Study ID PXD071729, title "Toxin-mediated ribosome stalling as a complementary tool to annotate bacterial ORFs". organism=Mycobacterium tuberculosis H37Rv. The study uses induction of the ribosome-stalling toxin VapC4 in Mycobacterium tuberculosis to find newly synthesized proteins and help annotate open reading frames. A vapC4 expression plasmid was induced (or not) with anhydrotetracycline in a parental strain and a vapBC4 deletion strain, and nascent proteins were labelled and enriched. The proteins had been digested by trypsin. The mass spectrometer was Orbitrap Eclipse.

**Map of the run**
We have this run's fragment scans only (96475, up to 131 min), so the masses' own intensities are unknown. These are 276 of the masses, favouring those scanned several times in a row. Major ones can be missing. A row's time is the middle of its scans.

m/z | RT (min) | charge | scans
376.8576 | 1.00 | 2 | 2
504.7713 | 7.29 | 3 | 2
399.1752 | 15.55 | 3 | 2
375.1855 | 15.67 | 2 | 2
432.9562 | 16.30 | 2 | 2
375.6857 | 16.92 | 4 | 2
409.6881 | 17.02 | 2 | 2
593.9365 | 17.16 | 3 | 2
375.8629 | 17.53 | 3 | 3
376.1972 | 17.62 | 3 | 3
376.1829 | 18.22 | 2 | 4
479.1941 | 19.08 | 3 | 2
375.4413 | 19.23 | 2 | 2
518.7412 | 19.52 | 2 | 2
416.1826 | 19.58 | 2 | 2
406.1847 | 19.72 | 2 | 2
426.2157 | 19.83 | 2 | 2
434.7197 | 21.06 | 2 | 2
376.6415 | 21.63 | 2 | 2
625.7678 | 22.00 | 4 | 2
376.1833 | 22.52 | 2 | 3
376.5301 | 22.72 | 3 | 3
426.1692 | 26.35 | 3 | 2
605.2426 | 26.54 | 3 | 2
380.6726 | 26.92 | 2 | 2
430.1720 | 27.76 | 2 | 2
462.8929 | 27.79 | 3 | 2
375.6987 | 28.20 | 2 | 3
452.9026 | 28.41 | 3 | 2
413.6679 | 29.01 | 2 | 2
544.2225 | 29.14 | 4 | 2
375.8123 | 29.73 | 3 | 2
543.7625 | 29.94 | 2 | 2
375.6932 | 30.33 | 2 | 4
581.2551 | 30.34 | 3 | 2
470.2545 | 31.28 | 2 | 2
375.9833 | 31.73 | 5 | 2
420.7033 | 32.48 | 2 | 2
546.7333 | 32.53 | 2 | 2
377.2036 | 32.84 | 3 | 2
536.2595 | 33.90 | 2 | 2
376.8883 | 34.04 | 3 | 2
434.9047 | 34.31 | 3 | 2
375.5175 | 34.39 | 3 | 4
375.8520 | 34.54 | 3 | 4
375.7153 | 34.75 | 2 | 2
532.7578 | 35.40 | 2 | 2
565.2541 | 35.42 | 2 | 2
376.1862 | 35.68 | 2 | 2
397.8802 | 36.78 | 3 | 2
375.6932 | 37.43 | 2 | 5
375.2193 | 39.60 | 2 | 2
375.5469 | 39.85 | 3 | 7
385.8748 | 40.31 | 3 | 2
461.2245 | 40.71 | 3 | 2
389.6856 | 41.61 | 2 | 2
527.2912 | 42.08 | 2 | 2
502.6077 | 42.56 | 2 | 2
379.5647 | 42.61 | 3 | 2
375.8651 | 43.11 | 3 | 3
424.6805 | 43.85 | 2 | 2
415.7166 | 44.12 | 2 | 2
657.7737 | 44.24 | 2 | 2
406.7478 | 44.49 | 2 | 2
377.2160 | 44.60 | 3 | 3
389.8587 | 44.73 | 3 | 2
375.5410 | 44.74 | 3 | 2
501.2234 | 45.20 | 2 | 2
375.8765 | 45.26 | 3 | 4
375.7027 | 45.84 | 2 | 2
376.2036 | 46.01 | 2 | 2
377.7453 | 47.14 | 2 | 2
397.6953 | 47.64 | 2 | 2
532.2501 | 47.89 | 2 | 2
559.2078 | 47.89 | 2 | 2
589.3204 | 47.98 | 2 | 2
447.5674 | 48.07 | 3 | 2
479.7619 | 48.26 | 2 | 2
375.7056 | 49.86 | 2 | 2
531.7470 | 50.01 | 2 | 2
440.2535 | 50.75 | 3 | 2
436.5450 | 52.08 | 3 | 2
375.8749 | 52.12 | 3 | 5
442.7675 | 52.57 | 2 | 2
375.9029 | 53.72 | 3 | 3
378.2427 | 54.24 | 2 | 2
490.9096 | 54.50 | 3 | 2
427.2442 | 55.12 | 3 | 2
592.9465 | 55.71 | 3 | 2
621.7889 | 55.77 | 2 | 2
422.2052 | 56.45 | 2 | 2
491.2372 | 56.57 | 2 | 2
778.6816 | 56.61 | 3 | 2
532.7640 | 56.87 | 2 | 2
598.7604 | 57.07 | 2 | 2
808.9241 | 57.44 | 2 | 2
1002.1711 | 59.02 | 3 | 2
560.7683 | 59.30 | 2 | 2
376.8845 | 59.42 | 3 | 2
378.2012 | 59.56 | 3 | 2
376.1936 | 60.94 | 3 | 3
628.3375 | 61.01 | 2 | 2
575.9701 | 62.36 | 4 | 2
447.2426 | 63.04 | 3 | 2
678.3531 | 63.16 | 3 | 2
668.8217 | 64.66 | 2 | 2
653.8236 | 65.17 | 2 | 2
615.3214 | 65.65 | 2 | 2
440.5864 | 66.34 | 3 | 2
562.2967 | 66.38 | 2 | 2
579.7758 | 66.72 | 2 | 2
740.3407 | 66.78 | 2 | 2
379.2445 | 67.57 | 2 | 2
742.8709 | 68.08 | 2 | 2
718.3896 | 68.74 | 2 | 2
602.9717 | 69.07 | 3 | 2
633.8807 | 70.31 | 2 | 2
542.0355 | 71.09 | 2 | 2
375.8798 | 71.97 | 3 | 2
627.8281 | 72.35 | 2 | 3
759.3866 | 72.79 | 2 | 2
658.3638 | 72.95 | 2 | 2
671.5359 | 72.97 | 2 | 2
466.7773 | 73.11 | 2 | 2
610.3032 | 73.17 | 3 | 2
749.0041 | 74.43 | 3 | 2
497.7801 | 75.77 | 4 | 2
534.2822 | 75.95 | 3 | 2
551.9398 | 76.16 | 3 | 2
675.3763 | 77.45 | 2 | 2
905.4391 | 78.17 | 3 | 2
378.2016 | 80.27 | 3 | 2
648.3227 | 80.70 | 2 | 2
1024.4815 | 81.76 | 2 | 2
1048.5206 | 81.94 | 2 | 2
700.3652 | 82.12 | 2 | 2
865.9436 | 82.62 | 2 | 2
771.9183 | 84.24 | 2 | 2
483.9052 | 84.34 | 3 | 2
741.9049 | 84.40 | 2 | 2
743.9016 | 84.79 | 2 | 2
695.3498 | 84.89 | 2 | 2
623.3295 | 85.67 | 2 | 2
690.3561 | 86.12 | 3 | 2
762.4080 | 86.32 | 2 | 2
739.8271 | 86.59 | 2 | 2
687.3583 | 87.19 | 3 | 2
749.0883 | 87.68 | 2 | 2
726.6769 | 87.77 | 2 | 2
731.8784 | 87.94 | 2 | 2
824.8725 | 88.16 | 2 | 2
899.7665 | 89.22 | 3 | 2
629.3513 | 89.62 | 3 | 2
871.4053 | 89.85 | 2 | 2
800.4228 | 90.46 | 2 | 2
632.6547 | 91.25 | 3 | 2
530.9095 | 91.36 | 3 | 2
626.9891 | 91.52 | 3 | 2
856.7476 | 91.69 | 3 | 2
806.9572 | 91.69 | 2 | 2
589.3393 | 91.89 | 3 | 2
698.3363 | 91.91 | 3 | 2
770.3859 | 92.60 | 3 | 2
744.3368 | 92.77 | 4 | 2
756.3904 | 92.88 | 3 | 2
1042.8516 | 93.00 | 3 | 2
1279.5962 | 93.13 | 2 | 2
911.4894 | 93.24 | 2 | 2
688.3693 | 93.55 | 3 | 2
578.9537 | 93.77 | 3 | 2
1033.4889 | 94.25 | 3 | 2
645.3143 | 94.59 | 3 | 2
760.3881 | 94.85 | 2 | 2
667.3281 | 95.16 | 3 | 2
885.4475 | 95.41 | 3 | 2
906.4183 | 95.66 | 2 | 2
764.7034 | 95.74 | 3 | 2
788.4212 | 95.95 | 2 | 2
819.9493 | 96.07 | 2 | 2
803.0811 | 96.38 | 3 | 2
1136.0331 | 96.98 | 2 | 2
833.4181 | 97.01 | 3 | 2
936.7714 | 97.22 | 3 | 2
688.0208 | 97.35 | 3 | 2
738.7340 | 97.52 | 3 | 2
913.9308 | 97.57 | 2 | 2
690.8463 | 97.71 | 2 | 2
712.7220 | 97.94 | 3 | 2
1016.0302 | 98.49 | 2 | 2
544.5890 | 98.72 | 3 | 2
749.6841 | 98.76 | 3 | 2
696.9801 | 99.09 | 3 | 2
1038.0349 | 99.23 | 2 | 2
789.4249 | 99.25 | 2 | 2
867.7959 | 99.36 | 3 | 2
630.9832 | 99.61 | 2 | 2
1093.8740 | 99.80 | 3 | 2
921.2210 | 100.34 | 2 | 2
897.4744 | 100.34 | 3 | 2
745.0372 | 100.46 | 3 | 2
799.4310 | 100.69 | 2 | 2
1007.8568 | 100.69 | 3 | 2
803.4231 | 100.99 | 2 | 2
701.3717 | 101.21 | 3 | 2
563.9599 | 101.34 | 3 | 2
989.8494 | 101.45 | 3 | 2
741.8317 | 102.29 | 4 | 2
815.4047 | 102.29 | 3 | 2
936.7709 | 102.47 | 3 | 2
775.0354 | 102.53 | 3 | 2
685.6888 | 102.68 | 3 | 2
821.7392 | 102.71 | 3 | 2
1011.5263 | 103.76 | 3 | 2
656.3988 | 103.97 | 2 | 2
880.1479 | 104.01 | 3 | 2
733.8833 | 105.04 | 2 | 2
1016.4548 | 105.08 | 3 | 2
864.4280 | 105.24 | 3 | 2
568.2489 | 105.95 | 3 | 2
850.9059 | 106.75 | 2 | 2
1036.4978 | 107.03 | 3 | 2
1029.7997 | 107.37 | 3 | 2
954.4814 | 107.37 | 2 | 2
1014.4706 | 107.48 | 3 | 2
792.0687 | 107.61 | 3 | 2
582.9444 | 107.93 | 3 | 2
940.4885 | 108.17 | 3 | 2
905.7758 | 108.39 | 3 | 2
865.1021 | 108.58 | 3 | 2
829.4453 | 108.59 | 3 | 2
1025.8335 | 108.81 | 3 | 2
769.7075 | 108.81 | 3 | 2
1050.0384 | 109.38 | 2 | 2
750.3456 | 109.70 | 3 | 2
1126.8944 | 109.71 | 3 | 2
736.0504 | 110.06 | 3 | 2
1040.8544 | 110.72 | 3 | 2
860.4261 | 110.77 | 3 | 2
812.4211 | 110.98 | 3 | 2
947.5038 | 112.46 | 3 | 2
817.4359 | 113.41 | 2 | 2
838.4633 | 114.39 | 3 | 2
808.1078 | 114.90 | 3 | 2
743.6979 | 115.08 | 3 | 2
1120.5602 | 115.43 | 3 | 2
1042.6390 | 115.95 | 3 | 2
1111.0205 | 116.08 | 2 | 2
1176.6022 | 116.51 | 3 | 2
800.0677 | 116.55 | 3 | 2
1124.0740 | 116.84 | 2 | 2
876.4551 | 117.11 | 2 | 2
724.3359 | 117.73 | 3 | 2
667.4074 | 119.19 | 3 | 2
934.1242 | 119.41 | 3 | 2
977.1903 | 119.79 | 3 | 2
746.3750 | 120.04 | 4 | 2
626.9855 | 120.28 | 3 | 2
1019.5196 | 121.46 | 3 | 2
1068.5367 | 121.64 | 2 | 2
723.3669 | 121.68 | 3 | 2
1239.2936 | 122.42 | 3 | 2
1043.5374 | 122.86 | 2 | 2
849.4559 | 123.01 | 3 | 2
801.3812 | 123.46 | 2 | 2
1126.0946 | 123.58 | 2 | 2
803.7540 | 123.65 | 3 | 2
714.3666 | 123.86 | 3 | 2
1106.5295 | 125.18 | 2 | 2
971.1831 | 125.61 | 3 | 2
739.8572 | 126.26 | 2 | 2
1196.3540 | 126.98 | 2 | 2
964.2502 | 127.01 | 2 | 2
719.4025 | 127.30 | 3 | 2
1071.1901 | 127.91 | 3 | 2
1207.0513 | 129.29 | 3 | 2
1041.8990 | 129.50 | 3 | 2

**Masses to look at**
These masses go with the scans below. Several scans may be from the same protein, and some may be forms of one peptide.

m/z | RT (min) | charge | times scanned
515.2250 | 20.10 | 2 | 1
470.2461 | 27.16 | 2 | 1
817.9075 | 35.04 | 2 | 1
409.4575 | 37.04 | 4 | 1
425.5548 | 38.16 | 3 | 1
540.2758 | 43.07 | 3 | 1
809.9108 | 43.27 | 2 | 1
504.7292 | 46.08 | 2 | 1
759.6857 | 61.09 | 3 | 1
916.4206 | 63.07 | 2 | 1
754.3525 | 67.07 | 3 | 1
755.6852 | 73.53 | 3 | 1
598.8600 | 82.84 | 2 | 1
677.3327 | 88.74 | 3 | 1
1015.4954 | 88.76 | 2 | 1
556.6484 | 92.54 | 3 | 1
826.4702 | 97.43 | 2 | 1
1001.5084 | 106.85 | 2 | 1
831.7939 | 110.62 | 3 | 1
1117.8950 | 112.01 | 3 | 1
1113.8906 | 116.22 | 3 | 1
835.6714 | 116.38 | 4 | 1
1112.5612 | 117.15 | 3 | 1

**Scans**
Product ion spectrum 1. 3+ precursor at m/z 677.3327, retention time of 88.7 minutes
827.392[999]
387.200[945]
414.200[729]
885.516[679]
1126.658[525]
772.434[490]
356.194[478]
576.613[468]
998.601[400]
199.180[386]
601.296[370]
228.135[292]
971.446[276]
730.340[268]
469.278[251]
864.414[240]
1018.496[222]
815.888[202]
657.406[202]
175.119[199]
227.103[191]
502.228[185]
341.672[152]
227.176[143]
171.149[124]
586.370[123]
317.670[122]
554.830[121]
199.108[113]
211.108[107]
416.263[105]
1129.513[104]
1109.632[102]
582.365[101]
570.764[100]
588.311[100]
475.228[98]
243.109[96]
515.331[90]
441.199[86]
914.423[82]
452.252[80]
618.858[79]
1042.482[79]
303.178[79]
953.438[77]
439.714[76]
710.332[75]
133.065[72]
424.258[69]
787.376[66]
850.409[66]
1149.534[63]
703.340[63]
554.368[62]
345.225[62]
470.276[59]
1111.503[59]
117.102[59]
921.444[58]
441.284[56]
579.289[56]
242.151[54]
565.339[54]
Fragment ions:
  175.119 y1
  387.200 y3
  502.228 y4
  601.296 y5
  730.340 y6
  827.392 y7
  414.200 y7++
  914.423 y8
  971.446 y9
  1042.482 y10
  1129.513 y11
  227.176 b2
  469.278 b5
  582.365 b6
  772.434 b7
  953.438 y9-H2O
  1111.503 y11-H2O
  452.252 b5-NH3
  565.339 b6-NH3
  199.180 a2
  441.284 a5
  554.368 a6
  199.108 internal PE-CO
  227.103 internal PE
  228.135 internal LGG
  242.151 internal QL
  243.109 internal GGQ
  356.194 internal LGGQ
  441.199 internal PEVD
Peptide call: LLGGQLW[Trp->Kynurenin]ESAGSPEVDPDR, probability 0.90
From: 3-oxoacyl-[acyl-carrier-protein] synthase 1 (kasA, P9WQD9)

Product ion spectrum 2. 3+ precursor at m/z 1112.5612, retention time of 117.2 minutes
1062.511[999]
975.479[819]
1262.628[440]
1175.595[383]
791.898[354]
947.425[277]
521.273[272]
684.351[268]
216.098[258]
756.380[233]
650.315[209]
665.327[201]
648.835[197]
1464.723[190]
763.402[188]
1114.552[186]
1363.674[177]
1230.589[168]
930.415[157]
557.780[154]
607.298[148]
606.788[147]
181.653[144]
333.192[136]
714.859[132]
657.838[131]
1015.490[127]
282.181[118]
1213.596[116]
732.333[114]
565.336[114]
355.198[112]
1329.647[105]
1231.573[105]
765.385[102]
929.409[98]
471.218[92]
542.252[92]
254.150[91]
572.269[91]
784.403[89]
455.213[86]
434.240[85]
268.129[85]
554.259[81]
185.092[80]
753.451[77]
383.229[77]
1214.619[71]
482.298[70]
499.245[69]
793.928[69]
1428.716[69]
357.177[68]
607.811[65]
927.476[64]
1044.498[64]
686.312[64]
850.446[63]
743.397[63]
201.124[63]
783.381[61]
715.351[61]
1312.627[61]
Fragment ions:
  333.192 y2
  434.240 y3
  521.273 y4
  650.315 y5
  763.402 y6
  975.479 y8
  1062.511 y9
  1175.595 y10
  1262.628 y11
  1363.674 y12
  1464.723 y13
  216.098 b2
  572.269 b6
  686.312 b7
  947.425 b10
  1329.647 b14
  1428.716 b15
  1044.498 y9-H2O
  554.259 b6-H2O
  929.409 b10-H2O
  1312.627 b14-NH3
  185.092 internal PS
  201.124 internal VT
  357.177 internal PSTA
  383.229 internal PSVV
  455.213 internal PDIE
  471.218 internal PSTAN
  482.298 internal PSVVV
Peptide call: SQPSTANGGFPSVVVTAVTATTSISPDIESTWK, probability 0.99
From: 3-oxoacyl-[acyl-carrier-protein] synthase 1 (kasA, P9WQD9)

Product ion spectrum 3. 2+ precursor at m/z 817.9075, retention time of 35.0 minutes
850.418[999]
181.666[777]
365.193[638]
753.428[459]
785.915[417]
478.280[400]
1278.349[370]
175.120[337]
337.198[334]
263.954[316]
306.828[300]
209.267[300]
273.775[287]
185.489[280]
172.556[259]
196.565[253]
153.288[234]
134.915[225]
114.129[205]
Fragment ions:
  175.120 y1
  365.193 b4
  478.280 b5
  850.418 y8-CH4SO
  337.198 a4
Peptide call: IGGHLKDPVDSHM[Oxidation]GR, probability 0.60 or other, probability 0.40
From: 3-oxoacyl-[acyl-carrier-protein] synthase 1 (kasA, P9WQD9), if the peptide is right

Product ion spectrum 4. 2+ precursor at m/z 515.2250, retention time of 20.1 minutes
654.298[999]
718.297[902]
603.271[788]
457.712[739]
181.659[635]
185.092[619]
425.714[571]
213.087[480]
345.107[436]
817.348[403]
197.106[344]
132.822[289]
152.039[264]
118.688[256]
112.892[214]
Fragment ions:
  603.271 y5
  718.297 y6
  457.712 y8++
  213.087 b2
  654.298 y6-CH4SO
  425.714 y8-CH4SO++
  185.092 a2
Peptide call: DPVDSHM[Oxidation]GR, probability 0.99
From: 3-oxoacyl-[acyl-carrier-protein] synthase 1 (kasA, P9WQD9)

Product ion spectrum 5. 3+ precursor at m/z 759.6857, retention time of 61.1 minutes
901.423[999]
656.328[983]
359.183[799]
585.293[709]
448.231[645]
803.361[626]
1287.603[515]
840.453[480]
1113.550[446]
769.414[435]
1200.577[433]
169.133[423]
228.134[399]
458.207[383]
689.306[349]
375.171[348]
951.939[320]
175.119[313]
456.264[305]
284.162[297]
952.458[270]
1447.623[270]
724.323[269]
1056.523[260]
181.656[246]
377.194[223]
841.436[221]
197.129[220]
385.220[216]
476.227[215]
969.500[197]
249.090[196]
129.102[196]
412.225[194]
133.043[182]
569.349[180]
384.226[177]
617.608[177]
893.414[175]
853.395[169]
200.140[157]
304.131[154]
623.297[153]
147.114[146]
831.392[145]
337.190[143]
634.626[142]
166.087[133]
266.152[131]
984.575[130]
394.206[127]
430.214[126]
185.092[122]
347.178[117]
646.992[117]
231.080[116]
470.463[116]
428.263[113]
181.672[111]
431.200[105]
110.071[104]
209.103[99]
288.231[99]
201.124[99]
Fragment ions:
  175.119 y1
  377.194 y2
  448.231 y3
  585.293 y4
  656.328 y5
  769.414 y6
  840.453 y7
  969.500 y8
  1056.523 y9
  1113.550 y10
  1200.577 y11
  1287.603 y12
  1447.623 y13
  724.323 y13++
  803.361 y15++
  901.423 y17++
  951.939 y18++
  228.134 b3
  375.171 b4
  476.227 b5
  359.183 y2-H2O
  431.200 y3-NH3
  952.458 y8-NH3
  458.207 b5-H2O
  200.140 a3
  347.178 a4
  169.133 internal PV-CO
  197.129 internal PV
  209.103 internal AH
  231.080 internal M[Oxidation]T-H2O
  249.090 internal M[Oxidation]T
  266.152 internal PVS-H2O
  284.162 internal PVS
  304.131 internal GVM[Oxidation]
  110.071 H immonium
  133.043 C(cam) immonium
Peptide call: AGVM[Oxidation]TPVSAC[Carbamidomethyl]SSGSEAIAHAW[Oxidation]R, probability 0.90
From: 3-oxoacyl-[acyl-carrier-protein] synthase 1 (kasA, P9WQD9)

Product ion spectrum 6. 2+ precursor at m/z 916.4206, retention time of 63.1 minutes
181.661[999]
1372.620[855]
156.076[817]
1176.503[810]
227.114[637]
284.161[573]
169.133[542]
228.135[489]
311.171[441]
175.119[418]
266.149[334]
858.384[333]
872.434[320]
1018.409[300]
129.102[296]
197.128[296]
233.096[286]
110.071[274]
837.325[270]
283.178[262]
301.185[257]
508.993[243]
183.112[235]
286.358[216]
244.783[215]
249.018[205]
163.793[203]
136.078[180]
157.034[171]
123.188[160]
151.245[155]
Fragment ions:
  156.076 y1
  227.114 y2
  858.384 y9
  1018.409 y10
  1176.503 y12
  1372.620 y14
  228.135 b3
  266.149 internal PVS-H2O
  284.161 internal PVS
  110.071 H immonium
Peptide call: AGVMTPVSAC[Carbamidomethyl]SSGSEAIAH, probability 0.90
From: 3-oxoacyl-[acyl-carrier-protein] synthase 1 (kasA, P9WQD9)

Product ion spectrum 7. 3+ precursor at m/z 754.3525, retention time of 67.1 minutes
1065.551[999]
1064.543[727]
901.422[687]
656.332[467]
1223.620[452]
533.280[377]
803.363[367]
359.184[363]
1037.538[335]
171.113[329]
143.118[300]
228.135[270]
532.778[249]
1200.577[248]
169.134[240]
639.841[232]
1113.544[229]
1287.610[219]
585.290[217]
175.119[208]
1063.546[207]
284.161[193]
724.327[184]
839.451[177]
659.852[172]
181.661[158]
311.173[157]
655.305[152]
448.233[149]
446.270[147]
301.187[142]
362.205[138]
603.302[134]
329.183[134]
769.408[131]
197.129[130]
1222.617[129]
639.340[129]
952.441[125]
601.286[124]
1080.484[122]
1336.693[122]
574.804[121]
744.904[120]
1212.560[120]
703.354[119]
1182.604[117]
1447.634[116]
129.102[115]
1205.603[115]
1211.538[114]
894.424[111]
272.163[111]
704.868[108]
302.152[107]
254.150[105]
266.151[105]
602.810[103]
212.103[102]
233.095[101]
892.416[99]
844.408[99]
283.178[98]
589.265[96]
Compared with scan 5, this peptide measures about 16.00 Da lighter. The peaks in common include scan 5's y6, y10, y11, y12, y13, y13++, y15++ and y17++.
Fragment ions:
  175.119 y1
  448.233 y3
  585.290 y4
  769.408 y6
  1113.544 y10
  1200.577 y11
  1287.610 y12
  1447.634 y13
  724.327 y13++
  803.363 y15++
  901.422 y17++
  228.135 b3
  359.184 y2-H2O
  892.416 y17-H2O++
  266.151 internal PVS-H2O
  284.161 internal PVS
Peptide call: AGVMTPVSAC[Carbamidomethyl]SSGSEAIAHAW[Oxidation]R, probability 0.70 or other, probability 0.30
From: 3-oxoacyl-[acyl-carrier-protein] synthase 1 (kasA, P9WQD9), if the peptide is right

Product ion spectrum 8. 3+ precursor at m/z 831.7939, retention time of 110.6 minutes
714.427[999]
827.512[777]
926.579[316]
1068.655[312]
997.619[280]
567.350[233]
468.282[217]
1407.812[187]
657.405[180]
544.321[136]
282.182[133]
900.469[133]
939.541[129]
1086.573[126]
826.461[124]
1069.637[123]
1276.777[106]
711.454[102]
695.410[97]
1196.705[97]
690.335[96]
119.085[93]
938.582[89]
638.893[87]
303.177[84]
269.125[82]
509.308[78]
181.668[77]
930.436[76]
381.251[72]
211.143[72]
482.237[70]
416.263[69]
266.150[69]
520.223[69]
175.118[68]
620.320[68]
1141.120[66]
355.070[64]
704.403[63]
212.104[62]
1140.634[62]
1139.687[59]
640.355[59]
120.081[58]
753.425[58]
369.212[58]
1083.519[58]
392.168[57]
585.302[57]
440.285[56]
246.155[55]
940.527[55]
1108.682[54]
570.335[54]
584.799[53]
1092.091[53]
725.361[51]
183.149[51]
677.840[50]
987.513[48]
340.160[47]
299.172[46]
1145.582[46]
Fragment ions:
  175.118 y1
  246.155 y2
  303.177 y3
  416.263 y4
  544.321 y5
  657.405 y6
  714.427 y7
  827.512 y8
  926.579 y9
  997.619 y10
  1068.655 y11
  1139.687 y12
  1196.705 y13
  1407.812 y15
  704.403 y15++
  468.282 b5
  567.350 b6
  695.410 b7
  826.461 b8
  939.541 b9
  1086.573 b10
  266.150 b3-H2O
  440.285 a5
  183.149 internal PL-CO
  211.143 internal PL
  212.104 internal PN
  269.125 internal PNG
  282.182 internal PLA
  299.172 internal AVQ
  340.160 internal PNGA
  369.212 internal SPLA
  381.251 internal PLAV
  392.168 internal MIM[Oxidation]
  482.237 internal PNGAAA
  509.308 internal PLAVQ
  520.223 internal QMIM[Oxidation]
Peptide call: VSPLAVQMIM[Oxidation]PNGAAAVIGLQLGAR, probability 0.98
From: 3-oxoacyl-[acyl-carrier-protein] synthase 1 (kasA, P9WQD9)

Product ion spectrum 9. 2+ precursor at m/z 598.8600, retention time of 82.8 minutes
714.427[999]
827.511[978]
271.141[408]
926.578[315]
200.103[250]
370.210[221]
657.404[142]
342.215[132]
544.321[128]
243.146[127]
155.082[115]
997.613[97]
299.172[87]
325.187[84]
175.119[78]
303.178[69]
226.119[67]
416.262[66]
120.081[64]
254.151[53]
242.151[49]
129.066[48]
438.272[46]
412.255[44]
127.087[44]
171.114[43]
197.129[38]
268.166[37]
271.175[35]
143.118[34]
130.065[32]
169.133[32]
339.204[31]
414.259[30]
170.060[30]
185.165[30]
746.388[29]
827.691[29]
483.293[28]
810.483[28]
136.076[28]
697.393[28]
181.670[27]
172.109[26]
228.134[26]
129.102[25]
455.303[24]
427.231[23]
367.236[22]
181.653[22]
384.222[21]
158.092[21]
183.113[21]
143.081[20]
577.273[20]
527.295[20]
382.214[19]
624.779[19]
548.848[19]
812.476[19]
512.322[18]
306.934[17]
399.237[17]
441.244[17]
Compared with scan 8, the neutral mass is about 1296.65 Da lighter. Shared peaks include that scan's y3, y4, y5, y6, y7, y8, y9 and y10.
Fragment ions:
  175.119 y1
  303.178 y3
  416.262 y4
  544.321 y5
  657.404 y6
  714.427 y7
  827.511 y8
  414.259 y8++
  926.578 y9
  997.613 y10
  129.066 b2
  200.103 b3
  271.141 b4
  370.210 b5
  483.293 b6
  158.092 y1-NH3
  399.237 y4-NH3
  527.295 y5-NH3
  810.483 y8-NH3
  172.109 a3
  243.146 a4
  342.215 a5
  143.081 internal AA
  143.118 internal AV-CO
  171.114 internal AV
  242.151 internal LQ
  299.172 internal GLQ
  412.255 internal IGLQ
Peptide call: GAAAVIGLQLGAR, probability 0.99
From: 3-oxoacyl-[acyl-carrier-protein] synthase 1 (kasA, P9WQD9)

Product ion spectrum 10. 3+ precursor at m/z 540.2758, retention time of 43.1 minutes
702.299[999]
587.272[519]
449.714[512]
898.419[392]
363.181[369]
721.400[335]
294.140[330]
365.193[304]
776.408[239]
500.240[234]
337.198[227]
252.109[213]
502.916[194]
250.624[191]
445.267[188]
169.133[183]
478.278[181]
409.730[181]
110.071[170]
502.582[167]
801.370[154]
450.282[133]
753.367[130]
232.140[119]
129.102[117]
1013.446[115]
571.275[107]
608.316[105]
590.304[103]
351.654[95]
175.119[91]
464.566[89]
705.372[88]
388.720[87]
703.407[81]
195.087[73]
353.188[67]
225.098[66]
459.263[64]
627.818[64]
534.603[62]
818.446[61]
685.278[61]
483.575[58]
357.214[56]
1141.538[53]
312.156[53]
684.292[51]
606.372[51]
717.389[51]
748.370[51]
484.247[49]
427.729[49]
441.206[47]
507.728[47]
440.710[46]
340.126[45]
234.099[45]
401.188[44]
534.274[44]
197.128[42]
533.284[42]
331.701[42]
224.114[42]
Fragment ions:
  175.119 y1
  232.140 y2
  363.181 y3
  500.240 y4
  250.624 y4++
  587.272 y5
  294.140 y5++
  702.299 y6
  351.654 y6++
  801.370 y7
  401.188 y7++
  898.419 y8
  449.714 y8++
  1013.446 y9
  1141.538 y10
  571.275 y10++
  627.818 y11++
  464.566 y12+++
  483.575 y13+++
  753.367 y14++
  502.582 y14+++
  365.193 b4
  478.278 b5
  606.372 b6
  721.400 b7
  818.446 b8
  409.730 b8++
  459.263 b9++
  684.292 y6-H2O
  685.278 y6-NH3
  440.710 y8-H2O++
  337.198 a4
  450.282 a5
  534.274 parent-H2O+++
  534.603 parent-NH3+++
  169.133 internal PV-CO
  195.087 internal GH
  197.128 internal PV
  225.098 internal SH
  252.109 internal GGH
  312.156 internal DPV
  340.126 internal DSH
  357.214 internal LKD
  110.071 H immonium
  502.916 y14+++ M+1
Peptide call: IGGHLKDPVDSHMGR, probability 0.99
From: 3-oxoacyl-[acyl-carrier-protein] synthase 1 (kasA, P9WQD9)

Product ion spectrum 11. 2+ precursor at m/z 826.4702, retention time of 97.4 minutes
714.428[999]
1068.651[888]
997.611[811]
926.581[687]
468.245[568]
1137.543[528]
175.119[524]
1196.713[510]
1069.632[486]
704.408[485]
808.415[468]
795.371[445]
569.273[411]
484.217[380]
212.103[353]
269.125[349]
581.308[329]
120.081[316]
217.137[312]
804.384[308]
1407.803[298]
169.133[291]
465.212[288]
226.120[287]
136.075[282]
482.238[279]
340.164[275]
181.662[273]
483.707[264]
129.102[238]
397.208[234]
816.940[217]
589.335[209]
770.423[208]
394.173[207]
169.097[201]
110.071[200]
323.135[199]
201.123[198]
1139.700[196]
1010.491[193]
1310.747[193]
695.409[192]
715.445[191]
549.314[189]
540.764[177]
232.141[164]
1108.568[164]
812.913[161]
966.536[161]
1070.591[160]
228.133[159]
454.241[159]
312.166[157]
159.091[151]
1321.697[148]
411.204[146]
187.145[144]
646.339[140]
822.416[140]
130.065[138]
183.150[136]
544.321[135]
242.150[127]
Against scan 9, this peptide measures about 455.22 Da heavier. Recurring here: scan 9's y1, y5, y7, y9 and y10.
Fragment ions:
  175.119 y1
  544.321 y5
  714.428 y7
  926.581 y9
  997.611 y10
  1068.651 y11
  1139.700 y12
  1196.713 y13
  1310.747 y14
  1407.803 y15
  704.408 y15++
  217.137 a2
  242.150 internal AAV
  269.125 internal PNG
  340.164 internal PNGA
  482.238 internal PNGAAA
Peptide call: IMPNGAAAVIGLQLGAR, probability 0.99
From: 3-oxoacyl-[acyl-carrier-protein] synthase 1 (kasA, P9WQD9)

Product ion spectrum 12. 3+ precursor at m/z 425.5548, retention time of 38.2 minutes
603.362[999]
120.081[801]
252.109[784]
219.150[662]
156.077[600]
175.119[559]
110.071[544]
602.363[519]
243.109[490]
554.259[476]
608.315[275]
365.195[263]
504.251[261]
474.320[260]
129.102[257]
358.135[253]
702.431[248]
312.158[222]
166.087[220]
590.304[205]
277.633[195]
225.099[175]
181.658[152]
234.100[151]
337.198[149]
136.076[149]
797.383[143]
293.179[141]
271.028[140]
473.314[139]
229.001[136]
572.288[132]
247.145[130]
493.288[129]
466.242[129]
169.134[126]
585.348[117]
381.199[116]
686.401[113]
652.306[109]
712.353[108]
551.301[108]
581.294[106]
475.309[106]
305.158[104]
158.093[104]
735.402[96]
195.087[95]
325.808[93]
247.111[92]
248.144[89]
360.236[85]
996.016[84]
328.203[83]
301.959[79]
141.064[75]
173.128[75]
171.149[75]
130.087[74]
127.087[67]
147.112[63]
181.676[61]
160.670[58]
Against scan 10, the neutral mass is about 344.16 Da lighter. The peaks in common include scan 10's b4. Moved by the same mass, divided by the ion's charge: that scan's y4 to 156.077 (y1 here), y5 to 243.109 (y2 here), y6 to 358.135 (y3 here), y8 to 554.259 (y5 here), y8++ to 277.633 (y5++ here).
Fragment ions:
  156.077 y1
  243.109 y2
  358.135 y3
  554.259 y5
  277.633 y5++
  797.383 y7
  581.294 y11++
  365.195 b4
  225.099 y2-H2O
  572.288 y11-H2O++
  337.198 a4
  252.109 internal GGH
  312.158 internal DPV
  110.071 H immonium
Peptide call: IGGHLKDPVDSH, probability 0.99
From: 3-oxoacyl-[acyl-carrier-protein] synthase 1 (kasA, P9WQD9)

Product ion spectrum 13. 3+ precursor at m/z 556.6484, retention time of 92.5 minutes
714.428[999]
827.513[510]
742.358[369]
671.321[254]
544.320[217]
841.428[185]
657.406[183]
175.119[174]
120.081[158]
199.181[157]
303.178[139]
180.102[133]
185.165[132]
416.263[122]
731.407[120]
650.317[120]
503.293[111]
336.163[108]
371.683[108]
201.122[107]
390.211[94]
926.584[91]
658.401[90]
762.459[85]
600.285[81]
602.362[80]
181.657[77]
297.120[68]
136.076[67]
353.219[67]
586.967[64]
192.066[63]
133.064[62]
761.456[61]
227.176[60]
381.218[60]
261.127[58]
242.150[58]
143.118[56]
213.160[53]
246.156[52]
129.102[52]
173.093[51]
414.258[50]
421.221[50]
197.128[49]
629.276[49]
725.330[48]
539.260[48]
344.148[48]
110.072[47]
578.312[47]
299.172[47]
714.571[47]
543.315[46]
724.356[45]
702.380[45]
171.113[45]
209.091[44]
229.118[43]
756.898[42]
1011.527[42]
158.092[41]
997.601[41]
Compared with scan 11, the neutral mass is about 16.00 Da heavier. The peaks in common include that scan's y1, y5, y7, y9 and y10.
Fragment ions:
  175.119 y1
  246.156 y2
  303.178 y3
  416.263 y4
  544.320 y5
  657.406 y6
  714.428 y7
  827.513 y8
  414.258 y8++
  926.584 y9
  997.601 y10
  261.127 b2
  600.285 b6
  671.321 b7
  742.358 b8
  841.428 b9
  1011.527 b11
  158.092 y1-NH3
  197.128 b2-CH4SO
  724.356 b8-H2O
  725.330 b8-NH3
  143.118 internal AV-CO
  171.113 internal AV
  185.165 internal VI-CO
  213.160 internal VI
  242.150 internal LQ
  299.172 internal GLQ
Peptide call: IM[Oxidation]PNGAAAVIGLQLGAR, probability 0.99
From: 3-oxoacyl-[acyl-carrier-protein] synthase 1 (kasA, P9WQD9)

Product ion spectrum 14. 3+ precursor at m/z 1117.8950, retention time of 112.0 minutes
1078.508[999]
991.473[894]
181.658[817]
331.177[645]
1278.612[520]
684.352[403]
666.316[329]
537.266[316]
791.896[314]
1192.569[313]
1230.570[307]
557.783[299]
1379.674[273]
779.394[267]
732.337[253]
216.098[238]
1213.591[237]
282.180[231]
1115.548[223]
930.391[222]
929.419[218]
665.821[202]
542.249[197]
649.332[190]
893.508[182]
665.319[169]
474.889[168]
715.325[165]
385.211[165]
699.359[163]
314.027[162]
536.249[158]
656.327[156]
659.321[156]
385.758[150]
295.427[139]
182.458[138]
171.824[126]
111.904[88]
Fragment ions:
  537.266 y4
  666.316 y5
  779.394 y6
  991.473 y8
  1078.508 y9
  1278.612 y11
  1379.674 y12
  216.098 b2
  1230.570 b13
  331.177 y2-H2O
  732.337 y13-NH3++
  929.419 b10-H2O
  930.391 b10-NH3
  385.211 internal SISP
  542.249 internal PDIES
Peptide call: SQPSTANGGFPSVVVTAVTATTSISPDIESTW[Oxidation]K, probability 0.40 or other, probability 0.60
From: 3-oxoacyl-[acyl-carrier-protein] synthase 1 (kasA, P9WQD9), if the peptide is right

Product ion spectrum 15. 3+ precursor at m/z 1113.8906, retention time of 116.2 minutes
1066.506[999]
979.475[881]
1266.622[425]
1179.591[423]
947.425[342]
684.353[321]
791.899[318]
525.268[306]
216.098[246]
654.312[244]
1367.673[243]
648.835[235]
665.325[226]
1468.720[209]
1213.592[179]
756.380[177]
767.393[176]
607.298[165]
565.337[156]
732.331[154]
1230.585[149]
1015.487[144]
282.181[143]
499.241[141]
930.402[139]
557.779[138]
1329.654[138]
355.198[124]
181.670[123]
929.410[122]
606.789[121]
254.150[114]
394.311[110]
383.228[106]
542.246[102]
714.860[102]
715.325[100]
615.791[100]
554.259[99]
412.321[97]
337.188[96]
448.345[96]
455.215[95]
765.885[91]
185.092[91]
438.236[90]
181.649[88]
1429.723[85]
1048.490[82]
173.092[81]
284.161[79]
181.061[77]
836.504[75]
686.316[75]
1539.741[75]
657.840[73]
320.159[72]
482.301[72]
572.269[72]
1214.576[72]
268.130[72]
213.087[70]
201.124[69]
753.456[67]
Compared with scan 2, the neutral mass is about 3.99 Da heavier. Shared peaks include scan 2's b2, b6, b7, b10 and b14. Moved by the same mass: scan 2's y2 to 337.188, y3 to 438.236, y4 to 525.268, y5 to 654.312, y6 to 767.393.
Fragment ions:
  337.188 y2
  438.236 y3
  525.268 y4
  654.312 y5
  767.393 y6
  979.475 y8
  1066.506 y9
  1179.591 y10
  1266.622 y11
  1367.673 y12
  1468.720 y13
  216.098 b2
  572.269 b6
  686.316 b7
  947.425 b10
  1230.585 b13
  1329.654 b14
  320.159 y2-NH3
  1048.490 y9-H2O
  554.259 b6-H2O
  929.410 b10-H2O
  930.402 b10-NH3
  173.092 internal TA
  185.092 internal PS
  201.124 internal VT
  213.087 internal PD
  284.161 internal PSV
  383.228 internal PSVV
  455.215 internal PDIE
  482.301 internal PSVVV
  542.246 internal PDIES
Peptide call: SQPSTANGGFPSVVVTAVTATTSISPDIESTW[Trp->Kynurenin]K, probability 0.90
From: 3-oxoacyl-[acyl-carrier-protein] synthase 1 (kasA, P9WQD9)

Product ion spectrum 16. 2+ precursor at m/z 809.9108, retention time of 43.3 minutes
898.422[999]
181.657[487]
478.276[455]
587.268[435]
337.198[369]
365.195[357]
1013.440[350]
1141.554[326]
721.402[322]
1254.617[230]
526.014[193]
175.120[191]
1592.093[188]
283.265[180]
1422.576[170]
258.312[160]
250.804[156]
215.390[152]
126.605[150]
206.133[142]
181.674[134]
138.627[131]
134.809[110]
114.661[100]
Same neutral mass as scan 10, at another charge and at about the same time. Recurring here: that scan's b4, b5, b7, y1, y5, y8, y9 and y10.
Fragment ions:
  175.120 y1
  587.268 y5
  898.422 y8
  1013.440 y9
  1141.554 y10
  1254.617 y11
  365.195 b4
  478.276 b5
  721.402 b7
  337.198 a4
Peptide call: IGGHLKDPVDSHMGR, probability 0.90
From: 3-oxoacyl-[acyl-carrier-protein] synthase 1 (kasA, P9WQD9)

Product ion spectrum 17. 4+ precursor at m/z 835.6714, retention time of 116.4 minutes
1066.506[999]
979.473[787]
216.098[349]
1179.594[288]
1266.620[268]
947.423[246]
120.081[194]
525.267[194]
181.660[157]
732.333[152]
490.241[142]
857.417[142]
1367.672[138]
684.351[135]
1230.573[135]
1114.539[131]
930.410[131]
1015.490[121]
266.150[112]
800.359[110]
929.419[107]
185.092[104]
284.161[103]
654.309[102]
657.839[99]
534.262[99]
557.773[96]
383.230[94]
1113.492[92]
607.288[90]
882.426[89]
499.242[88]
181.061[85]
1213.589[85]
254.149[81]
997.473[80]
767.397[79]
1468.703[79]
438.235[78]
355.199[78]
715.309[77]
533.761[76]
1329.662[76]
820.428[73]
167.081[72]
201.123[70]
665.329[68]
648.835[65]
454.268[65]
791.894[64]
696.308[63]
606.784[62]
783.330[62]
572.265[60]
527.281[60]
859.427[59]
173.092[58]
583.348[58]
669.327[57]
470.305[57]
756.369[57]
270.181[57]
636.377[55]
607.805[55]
The same neutral mass as scan 15, at another charge and at about the same time. Shared peaks include that scan's y5, y6, y8, y9, y10, y11, y12 and y13.
Fragment ions:
  438.235 y3
  525.267 y4
  654.309 y5
  767.397 y6
  882.426 y7
  979.473 y8
  490.241 y8++
  1066.506 y9
  533.761 y9++
  1179.594 y10
  1266.620 y11
  1367.672 y12
  1468.703 y13
  216.098 b2
  572.265 b6
  800.359 b9
  947.423 b10
  1230.573 b13
  1329.662 b14
  783.330 b9-NH3
  929.419 b10-H2O
  930.410 b10-NH3
  1113.492 b12-H2O
  167.081 internal PS-H2O
  173.092 internal TA
  185.092 internal PS
  201.123 internal VT
  266.150 internal PSV-H2O
  284.161 internal PSV
  383.230 internal PSVV
  583.348 internal PSVVVT
  120.081 F immonium
  534.262 y9++ M+1
Peptide call: SQPSTANGGFPSVVVTAVTATTSISPDIESTW[Trp->Kynurenin]K, probability 0.85 or other, probability 0.15
From: 3-oxoacyl-[acyl-carrier-protein] synthase 1 (kasA, P9WQD9)

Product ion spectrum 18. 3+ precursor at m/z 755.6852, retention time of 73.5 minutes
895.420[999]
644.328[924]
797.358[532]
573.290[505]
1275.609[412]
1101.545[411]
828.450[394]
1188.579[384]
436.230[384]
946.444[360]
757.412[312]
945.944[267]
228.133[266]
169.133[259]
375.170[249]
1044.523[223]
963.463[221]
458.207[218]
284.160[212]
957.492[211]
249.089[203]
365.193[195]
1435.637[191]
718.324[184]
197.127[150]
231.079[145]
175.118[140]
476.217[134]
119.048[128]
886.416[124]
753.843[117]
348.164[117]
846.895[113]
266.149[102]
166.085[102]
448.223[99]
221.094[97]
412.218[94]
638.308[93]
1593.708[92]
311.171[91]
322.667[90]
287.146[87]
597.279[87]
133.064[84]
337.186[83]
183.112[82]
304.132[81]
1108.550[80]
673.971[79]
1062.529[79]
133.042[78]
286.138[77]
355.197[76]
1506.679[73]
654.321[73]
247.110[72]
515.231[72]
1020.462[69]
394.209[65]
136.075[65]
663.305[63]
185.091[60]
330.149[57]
Against scan 5, the neutral mass is about 12.00 Da lighter. Recurring here: scan 5's b3, b4, b5 and y1. Moved by the same mass: scan 5's y2 to 365.193, y3 to 436.230, y4 to 573.290, y5 to 644.328, y6 to 757.412.
Fragment ions:
  175.118 y1
  365.193 y2
  436.230 y3
  573.290 y4
  287.146 y4++
  644.328 y5
  322.667 y5++
  757.412 y6
  828.450 y7
  957.492 y8
  1044.523 y9
  1101.545 y10
  1188.579 y11
  1275.609 y12
  638.308 y12++
  1435.637 y13
  718.324 y13++
  1506.679 y14
  753.843 y14++
  1593.708 y15
  797.358 y15++
  846.895 y16++
  895.420 y17++
  945.944 y18++
  228.133 b3
  375.170 b4
  476.217 b5
  348.164 y2-NH3
  886.416 y17-H2O++
  311.171 b4-CH4SO
  412.218 b5-CH4SO
  458.207 b5-H2O
  448.223 a5
  169.133 internal PV-CO
  197.127 internal PV
  221.094 internal M[Oxidation]T-CO
  231.079 internal M[Oxidation]T-H2O
  247.110 internal VM[Oxidation]
  249.089 internal M[Oxidation]T
  266.149 internal PVS-H2O
  284.160 internal PVS
  304.132 internal GVM[Oxidation]
  355.197 internal PVSA
  515.231 internal PVSAC[Carbamidomethyl]
  133.042 C(cam) immonium
  946.444 y18++ M+1
Peptide call: AGVM[Oxidation]TPVSAC[Carbamidomethyl]SSGSEAIAHAW[Trp->Kynurenin]R, probability 0.90
From: 3-oxoacyl-[acyl-carrier-protein] synthase 1 (kasA, P9WQD9)

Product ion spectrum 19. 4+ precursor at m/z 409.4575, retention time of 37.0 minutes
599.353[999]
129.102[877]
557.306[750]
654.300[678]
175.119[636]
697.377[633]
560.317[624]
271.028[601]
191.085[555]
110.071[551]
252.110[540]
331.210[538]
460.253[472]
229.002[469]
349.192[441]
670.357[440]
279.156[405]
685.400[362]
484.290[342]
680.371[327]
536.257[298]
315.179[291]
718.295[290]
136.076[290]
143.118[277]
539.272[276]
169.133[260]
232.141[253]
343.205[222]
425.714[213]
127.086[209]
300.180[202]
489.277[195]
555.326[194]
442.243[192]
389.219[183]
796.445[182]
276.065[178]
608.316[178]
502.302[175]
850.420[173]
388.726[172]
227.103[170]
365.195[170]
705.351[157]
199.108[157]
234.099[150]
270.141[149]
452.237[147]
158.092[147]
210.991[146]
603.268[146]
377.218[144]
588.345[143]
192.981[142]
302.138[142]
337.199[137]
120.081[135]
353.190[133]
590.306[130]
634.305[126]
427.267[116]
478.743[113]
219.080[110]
Compared with scan 16, this peptide measures about 15.99 Da heavier. Shared peaks include that scan's b4 and y1. Shifted by that mass: that scan's y5 to 603.268.
Fragment ions:
  175.119 y1
  232.141 y2
  603.268 y5
  302.138 y5++
  718.295 y6
  365.195 b4
  158.092 y1-NH3
  315.179 y3-CH4SO
  452.237 y4-CH4SO
  539.272 y5-CH4SO
  270.141 y5-CH4SO++
  654.300 y6-CH4SO
  850.420 y8-CH4SO
  143.118 a2
  337.199 a4
  110.071 H immonium
Peptide call: IGGHLKDPVDSHM[Oxidation]GR, probability 0.90
From: 3-oxoacyl-[acyl-carrier-protein] synthase 1 (kasA, P9WQD9)
Probable co-eluting peptide: GVDC[Carbamidomethyl]VHANSLR (3+, m/z 409.87): y4 489.277, y5 560.317, y6 697.377, y7 796.445

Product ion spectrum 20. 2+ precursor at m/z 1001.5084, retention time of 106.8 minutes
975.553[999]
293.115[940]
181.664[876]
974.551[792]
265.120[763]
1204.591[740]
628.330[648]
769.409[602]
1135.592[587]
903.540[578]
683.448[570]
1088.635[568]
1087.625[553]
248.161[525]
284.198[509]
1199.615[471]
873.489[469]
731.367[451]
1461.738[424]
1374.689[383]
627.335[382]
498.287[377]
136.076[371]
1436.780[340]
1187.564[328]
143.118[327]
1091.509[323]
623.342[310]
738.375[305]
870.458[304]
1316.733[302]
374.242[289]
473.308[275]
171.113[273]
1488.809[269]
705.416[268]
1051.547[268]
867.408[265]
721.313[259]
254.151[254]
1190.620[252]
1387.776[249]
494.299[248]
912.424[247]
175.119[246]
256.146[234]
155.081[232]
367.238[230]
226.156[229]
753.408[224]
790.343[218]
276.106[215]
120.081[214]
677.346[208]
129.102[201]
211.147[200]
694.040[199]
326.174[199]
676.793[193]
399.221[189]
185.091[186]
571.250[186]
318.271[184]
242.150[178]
Fragment ions:
  248.161 y2
  494.299 y4
  623.342 y5
  738.375 y6
  867.408 y7
  1051.547 y9
  1204.591 y10
  1374.689 y12
  1461.738 y13
  731.367 y13++
  171.113 b2
  284.198 b3
  628.330 b7
  129.102 y1-H2O
  1187.564 y10-NH3
  143.118 a2
  242.150 internal LAG
  120.081 F immonium
Peptide call: GLLAGESGIH[Oxidation]ALEDEFVTK, probability 0.90
From: 3-oxoacyl-[acyl-carrier-protein] synthase 1 (kasA, P9WQD9)

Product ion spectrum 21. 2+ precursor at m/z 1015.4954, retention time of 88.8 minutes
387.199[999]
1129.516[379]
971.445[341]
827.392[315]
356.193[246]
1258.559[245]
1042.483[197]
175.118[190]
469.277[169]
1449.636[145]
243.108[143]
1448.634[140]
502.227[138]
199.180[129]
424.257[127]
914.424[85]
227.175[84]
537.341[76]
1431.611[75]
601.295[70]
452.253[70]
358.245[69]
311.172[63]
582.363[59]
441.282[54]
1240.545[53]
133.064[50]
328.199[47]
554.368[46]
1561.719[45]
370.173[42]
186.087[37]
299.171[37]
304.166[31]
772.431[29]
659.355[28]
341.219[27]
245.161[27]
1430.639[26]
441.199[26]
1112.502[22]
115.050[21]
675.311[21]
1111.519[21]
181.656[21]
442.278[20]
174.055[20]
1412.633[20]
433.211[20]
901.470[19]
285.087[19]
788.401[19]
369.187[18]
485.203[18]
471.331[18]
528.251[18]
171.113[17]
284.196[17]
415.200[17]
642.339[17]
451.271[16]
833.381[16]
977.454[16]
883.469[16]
Same neutral mass as scan 1, at another charge and at about the same time. Shared peaks include scan 1's y3, y4, y5, y7, y8, y9, y10 and y11.
Fragment ions:
  175.118 y1
  387.199 y3
  502.227 y4
  601.295 y5
  827.392 y7
  914.424 y8
  971.445 y9
  1042.483 y10
  1129.516 y11
  1258.559 y12
  1448.634 y13
  1561.719 y14
  227.175 b2
  284.196 b3
  341.219 b4
  469.277 b5
  582.363 b6
  772.431 b7
  369.187 y3-H2O
  370.173 y3-NH3
  485.203 y4-NH3
  1240.545 y12-H2O
  1431.611 y13-NH3
  451.271 b5-H2O
  452.253 b5-NH3
  883.469 b8-H2O
  199.180 a2
  441.282 a5
  554.368 a6
  115.050 internal GG
  171.113 internal LG
  186.087 internal GQ
  243.108 internal GGQ
  299.171 internal GQL
  304.166 internal LW[Trp->Kynurenin]
  356.193 internal LGGQ
  415.200 internal LW[Trp->Kynurenin]E-H2O
  433.211 internal LW[Trp->Kynurenin]E
  441.199 internal PEVD
  1449.636 y13 M+1
Peptide call: LLGGQLW[Trp->Kynurenin]ESAGSPEVDPDR, probability 0.90
From: 3-oxoacyl-[acyl-carrier-protein] synthase 1 (kasA, P9WQD9)

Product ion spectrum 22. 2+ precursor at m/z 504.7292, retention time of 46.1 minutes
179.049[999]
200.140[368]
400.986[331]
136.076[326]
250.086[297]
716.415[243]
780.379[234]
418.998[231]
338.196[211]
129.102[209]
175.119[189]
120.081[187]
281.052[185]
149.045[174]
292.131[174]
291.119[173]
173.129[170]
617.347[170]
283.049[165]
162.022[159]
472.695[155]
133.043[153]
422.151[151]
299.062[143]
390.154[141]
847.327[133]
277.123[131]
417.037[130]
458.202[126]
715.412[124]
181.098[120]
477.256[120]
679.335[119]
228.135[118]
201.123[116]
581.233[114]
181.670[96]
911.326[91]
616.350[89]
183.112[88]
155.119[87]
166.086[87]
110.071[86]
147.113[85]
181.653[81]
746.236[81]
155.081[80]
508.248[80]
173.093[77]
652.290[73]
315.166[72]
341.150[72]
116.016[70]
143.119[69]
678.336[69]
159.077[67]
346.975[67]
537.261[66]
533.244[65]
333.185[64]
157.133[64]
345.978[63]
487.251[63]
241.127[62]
Against scan 18, the neutral mass is about 1256.59 Da lighter. Shared peaks include that scan's b3. Shifted by that mass: that scan's y13 to 179.049 (y1 here), y14 to 250.086 (y2 here).
Fragment ions:
  179.049 y1
  250.086 y2
  533.244 y5
  228.135 b3
  458.202 b5-H2O
  200.140 a3
  133.043 C(cam) immonium
Peptide call: AGVM[Oxidation]TPVSAC[Carbamidomethyl], probability 0.65 or other, probability 0.35
From: 3-oxoacyl-[acyl-carrier-protein] synthase 1 (kasA, P9WQD9) (or a close relative), if the peptide is right

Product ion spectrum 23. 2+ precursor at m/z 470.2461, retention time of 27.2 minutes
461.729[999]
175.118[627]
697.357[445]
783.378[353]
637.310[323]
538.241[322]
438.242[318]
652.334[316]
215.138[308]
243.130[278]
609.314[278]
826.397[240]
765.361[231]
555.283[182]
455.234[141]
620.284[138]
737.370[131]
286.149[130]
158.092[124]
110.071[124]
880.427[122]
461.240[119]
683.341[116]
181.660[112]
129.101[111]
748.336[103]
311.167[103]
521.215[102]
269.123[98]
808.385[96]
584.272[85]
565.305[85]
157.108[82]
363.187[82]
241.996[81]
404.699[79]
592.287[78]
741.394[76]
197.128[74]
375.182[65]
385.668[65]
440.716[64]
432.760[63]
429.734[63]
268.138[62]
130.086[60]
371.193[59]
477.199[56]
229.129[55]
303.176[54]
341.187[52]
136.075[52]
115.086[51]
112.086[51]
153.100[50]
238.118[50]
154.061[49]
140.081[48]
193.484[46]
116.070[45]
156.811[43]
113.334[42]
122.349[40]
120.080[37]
Fragment ions:
  175.118 y1
  303.176 y2
  565.305 y4
  652.334 y5
  783.378 y6
  375.182 b3
  538.241 b4
  637.310 b5
  765.361 b6
  157.108 y1-H2O
  158.092 y1-NH3
  286.149 y2-NH3
  521.215 b4-NH3
  620.284 b5-NH3
  748.336 b6-NH3
  609.314 a5
  737.370 a6
  461.240 parent-H2O++
  461.729 parent-NH3++
  112.086 R-NH3 immonium
  136.075 Y immonium
Peptide call: RMSYVQR, probability 0.99
From: 3-oxoacyl-[acyl-carrier-protein] synthase 1 (kasA, P9WQD9)

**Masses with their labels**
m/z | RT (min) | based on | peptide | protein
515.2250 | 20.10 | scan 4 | DPVDSHM[Oxidation]GR | kasA
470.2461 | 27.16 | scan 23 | RMSYVQR | kasA
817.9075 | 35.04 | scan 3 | IGGHLKDPVDSHM[Oxidation]GR (uncertain) | kasA, if the peptide is right
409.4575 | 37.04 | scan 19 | IGGHLKDPVDSHM[Oxidation]GR | kasA
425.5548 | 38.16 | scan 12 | IGGHLKDPVDSH | kasA
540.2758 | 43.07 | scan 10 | IGGHLKDPVDSHMGR | kasA
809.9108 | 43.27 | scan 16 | IGGHLKDPVDSHMGR | kasA
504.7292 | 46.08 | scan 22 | AGVM[Oxidation]TPVSAC[Carbamidomethyl] (uncertain) | kasA (or a close relative), if the peptide is right
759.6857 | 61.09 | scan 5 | AGVM[Oxidation]TPVSAC[Carbamidomethyl]SSGSEAIAHAW[Oxidation]R | kasA
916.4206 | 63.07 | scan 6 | AGVMTPVSAC[Carbamidomethyl]SSGSEAIAH | kasA
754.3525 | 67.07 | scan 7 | AGVMTPVSAC[Carbamidomethyl]SSGSEAIAHAW[Oxidation]R (uncertain) | kasA, if the peptide is right
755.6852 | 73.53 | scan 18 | AGVM[Oxidation]TPVSAC[Carbamidomethyl]SSGSEAIAHAW[Trp->Kynurenin]R | kasA
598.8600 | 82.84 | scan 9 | GAAAVIGLQLGAR | kasA
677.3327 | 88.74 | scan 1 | LLGGQLW[Trp->Kynurenin]ESAGSPEVDPDR | kasA
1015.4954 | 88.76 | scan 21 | LLGGQLW[Trp->Kynurenin]ESAGSPEVDPDR | kasA
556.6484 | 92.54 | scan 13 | IM[Oxidation]PNGAAAVIGLQLGAR | kasA
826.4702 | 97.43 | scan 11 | IMPNGAAAVIGLQLGAR | kasA
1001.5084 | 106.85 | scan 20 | GLLAGESGIH[Oxidation]ALEDEFVTK | kasA
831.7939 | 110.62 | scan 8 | VSPLAVQMIM[Oxidation]PNGAAAVIGLQLGAR | kasA
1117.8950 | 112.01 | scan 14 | SQPSTANGGFPSVVVTAVTATTSISPDIESTW[Oxidation]K (only a guess) | kasA, if the peptide is right
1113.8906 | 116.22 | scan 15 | SQPSTANGGFPSVVVTAVTATTSISPDIESTW[Trp->Kynurenin]K | kasA
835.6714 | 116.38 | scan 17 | SQPSTANGGFPSVVVTAVTATTSISPDIESTW[Trp->Kynurenin]K | kasA
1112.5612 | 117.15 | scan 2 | SQPSTANGGFPSVVVTAVTATTSISPDIESTWK | kasA

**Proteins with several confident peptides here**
- Scans 1, 2, 4, 5, 6, 8, 9, 10, 11, 12, 13, 15, 16, 17, 18, 19, 20, 21 and 23: 12 peptides of 3-oxoacyl-[acyl-carrier-protein] synthase 1 (kasA, P9WQD9). These scans cover residues 2-53, 60-74, 79-85, 89-107 and 137-183 of its 416 residues. Scans 3, 7, 14 and 22 may belong here too.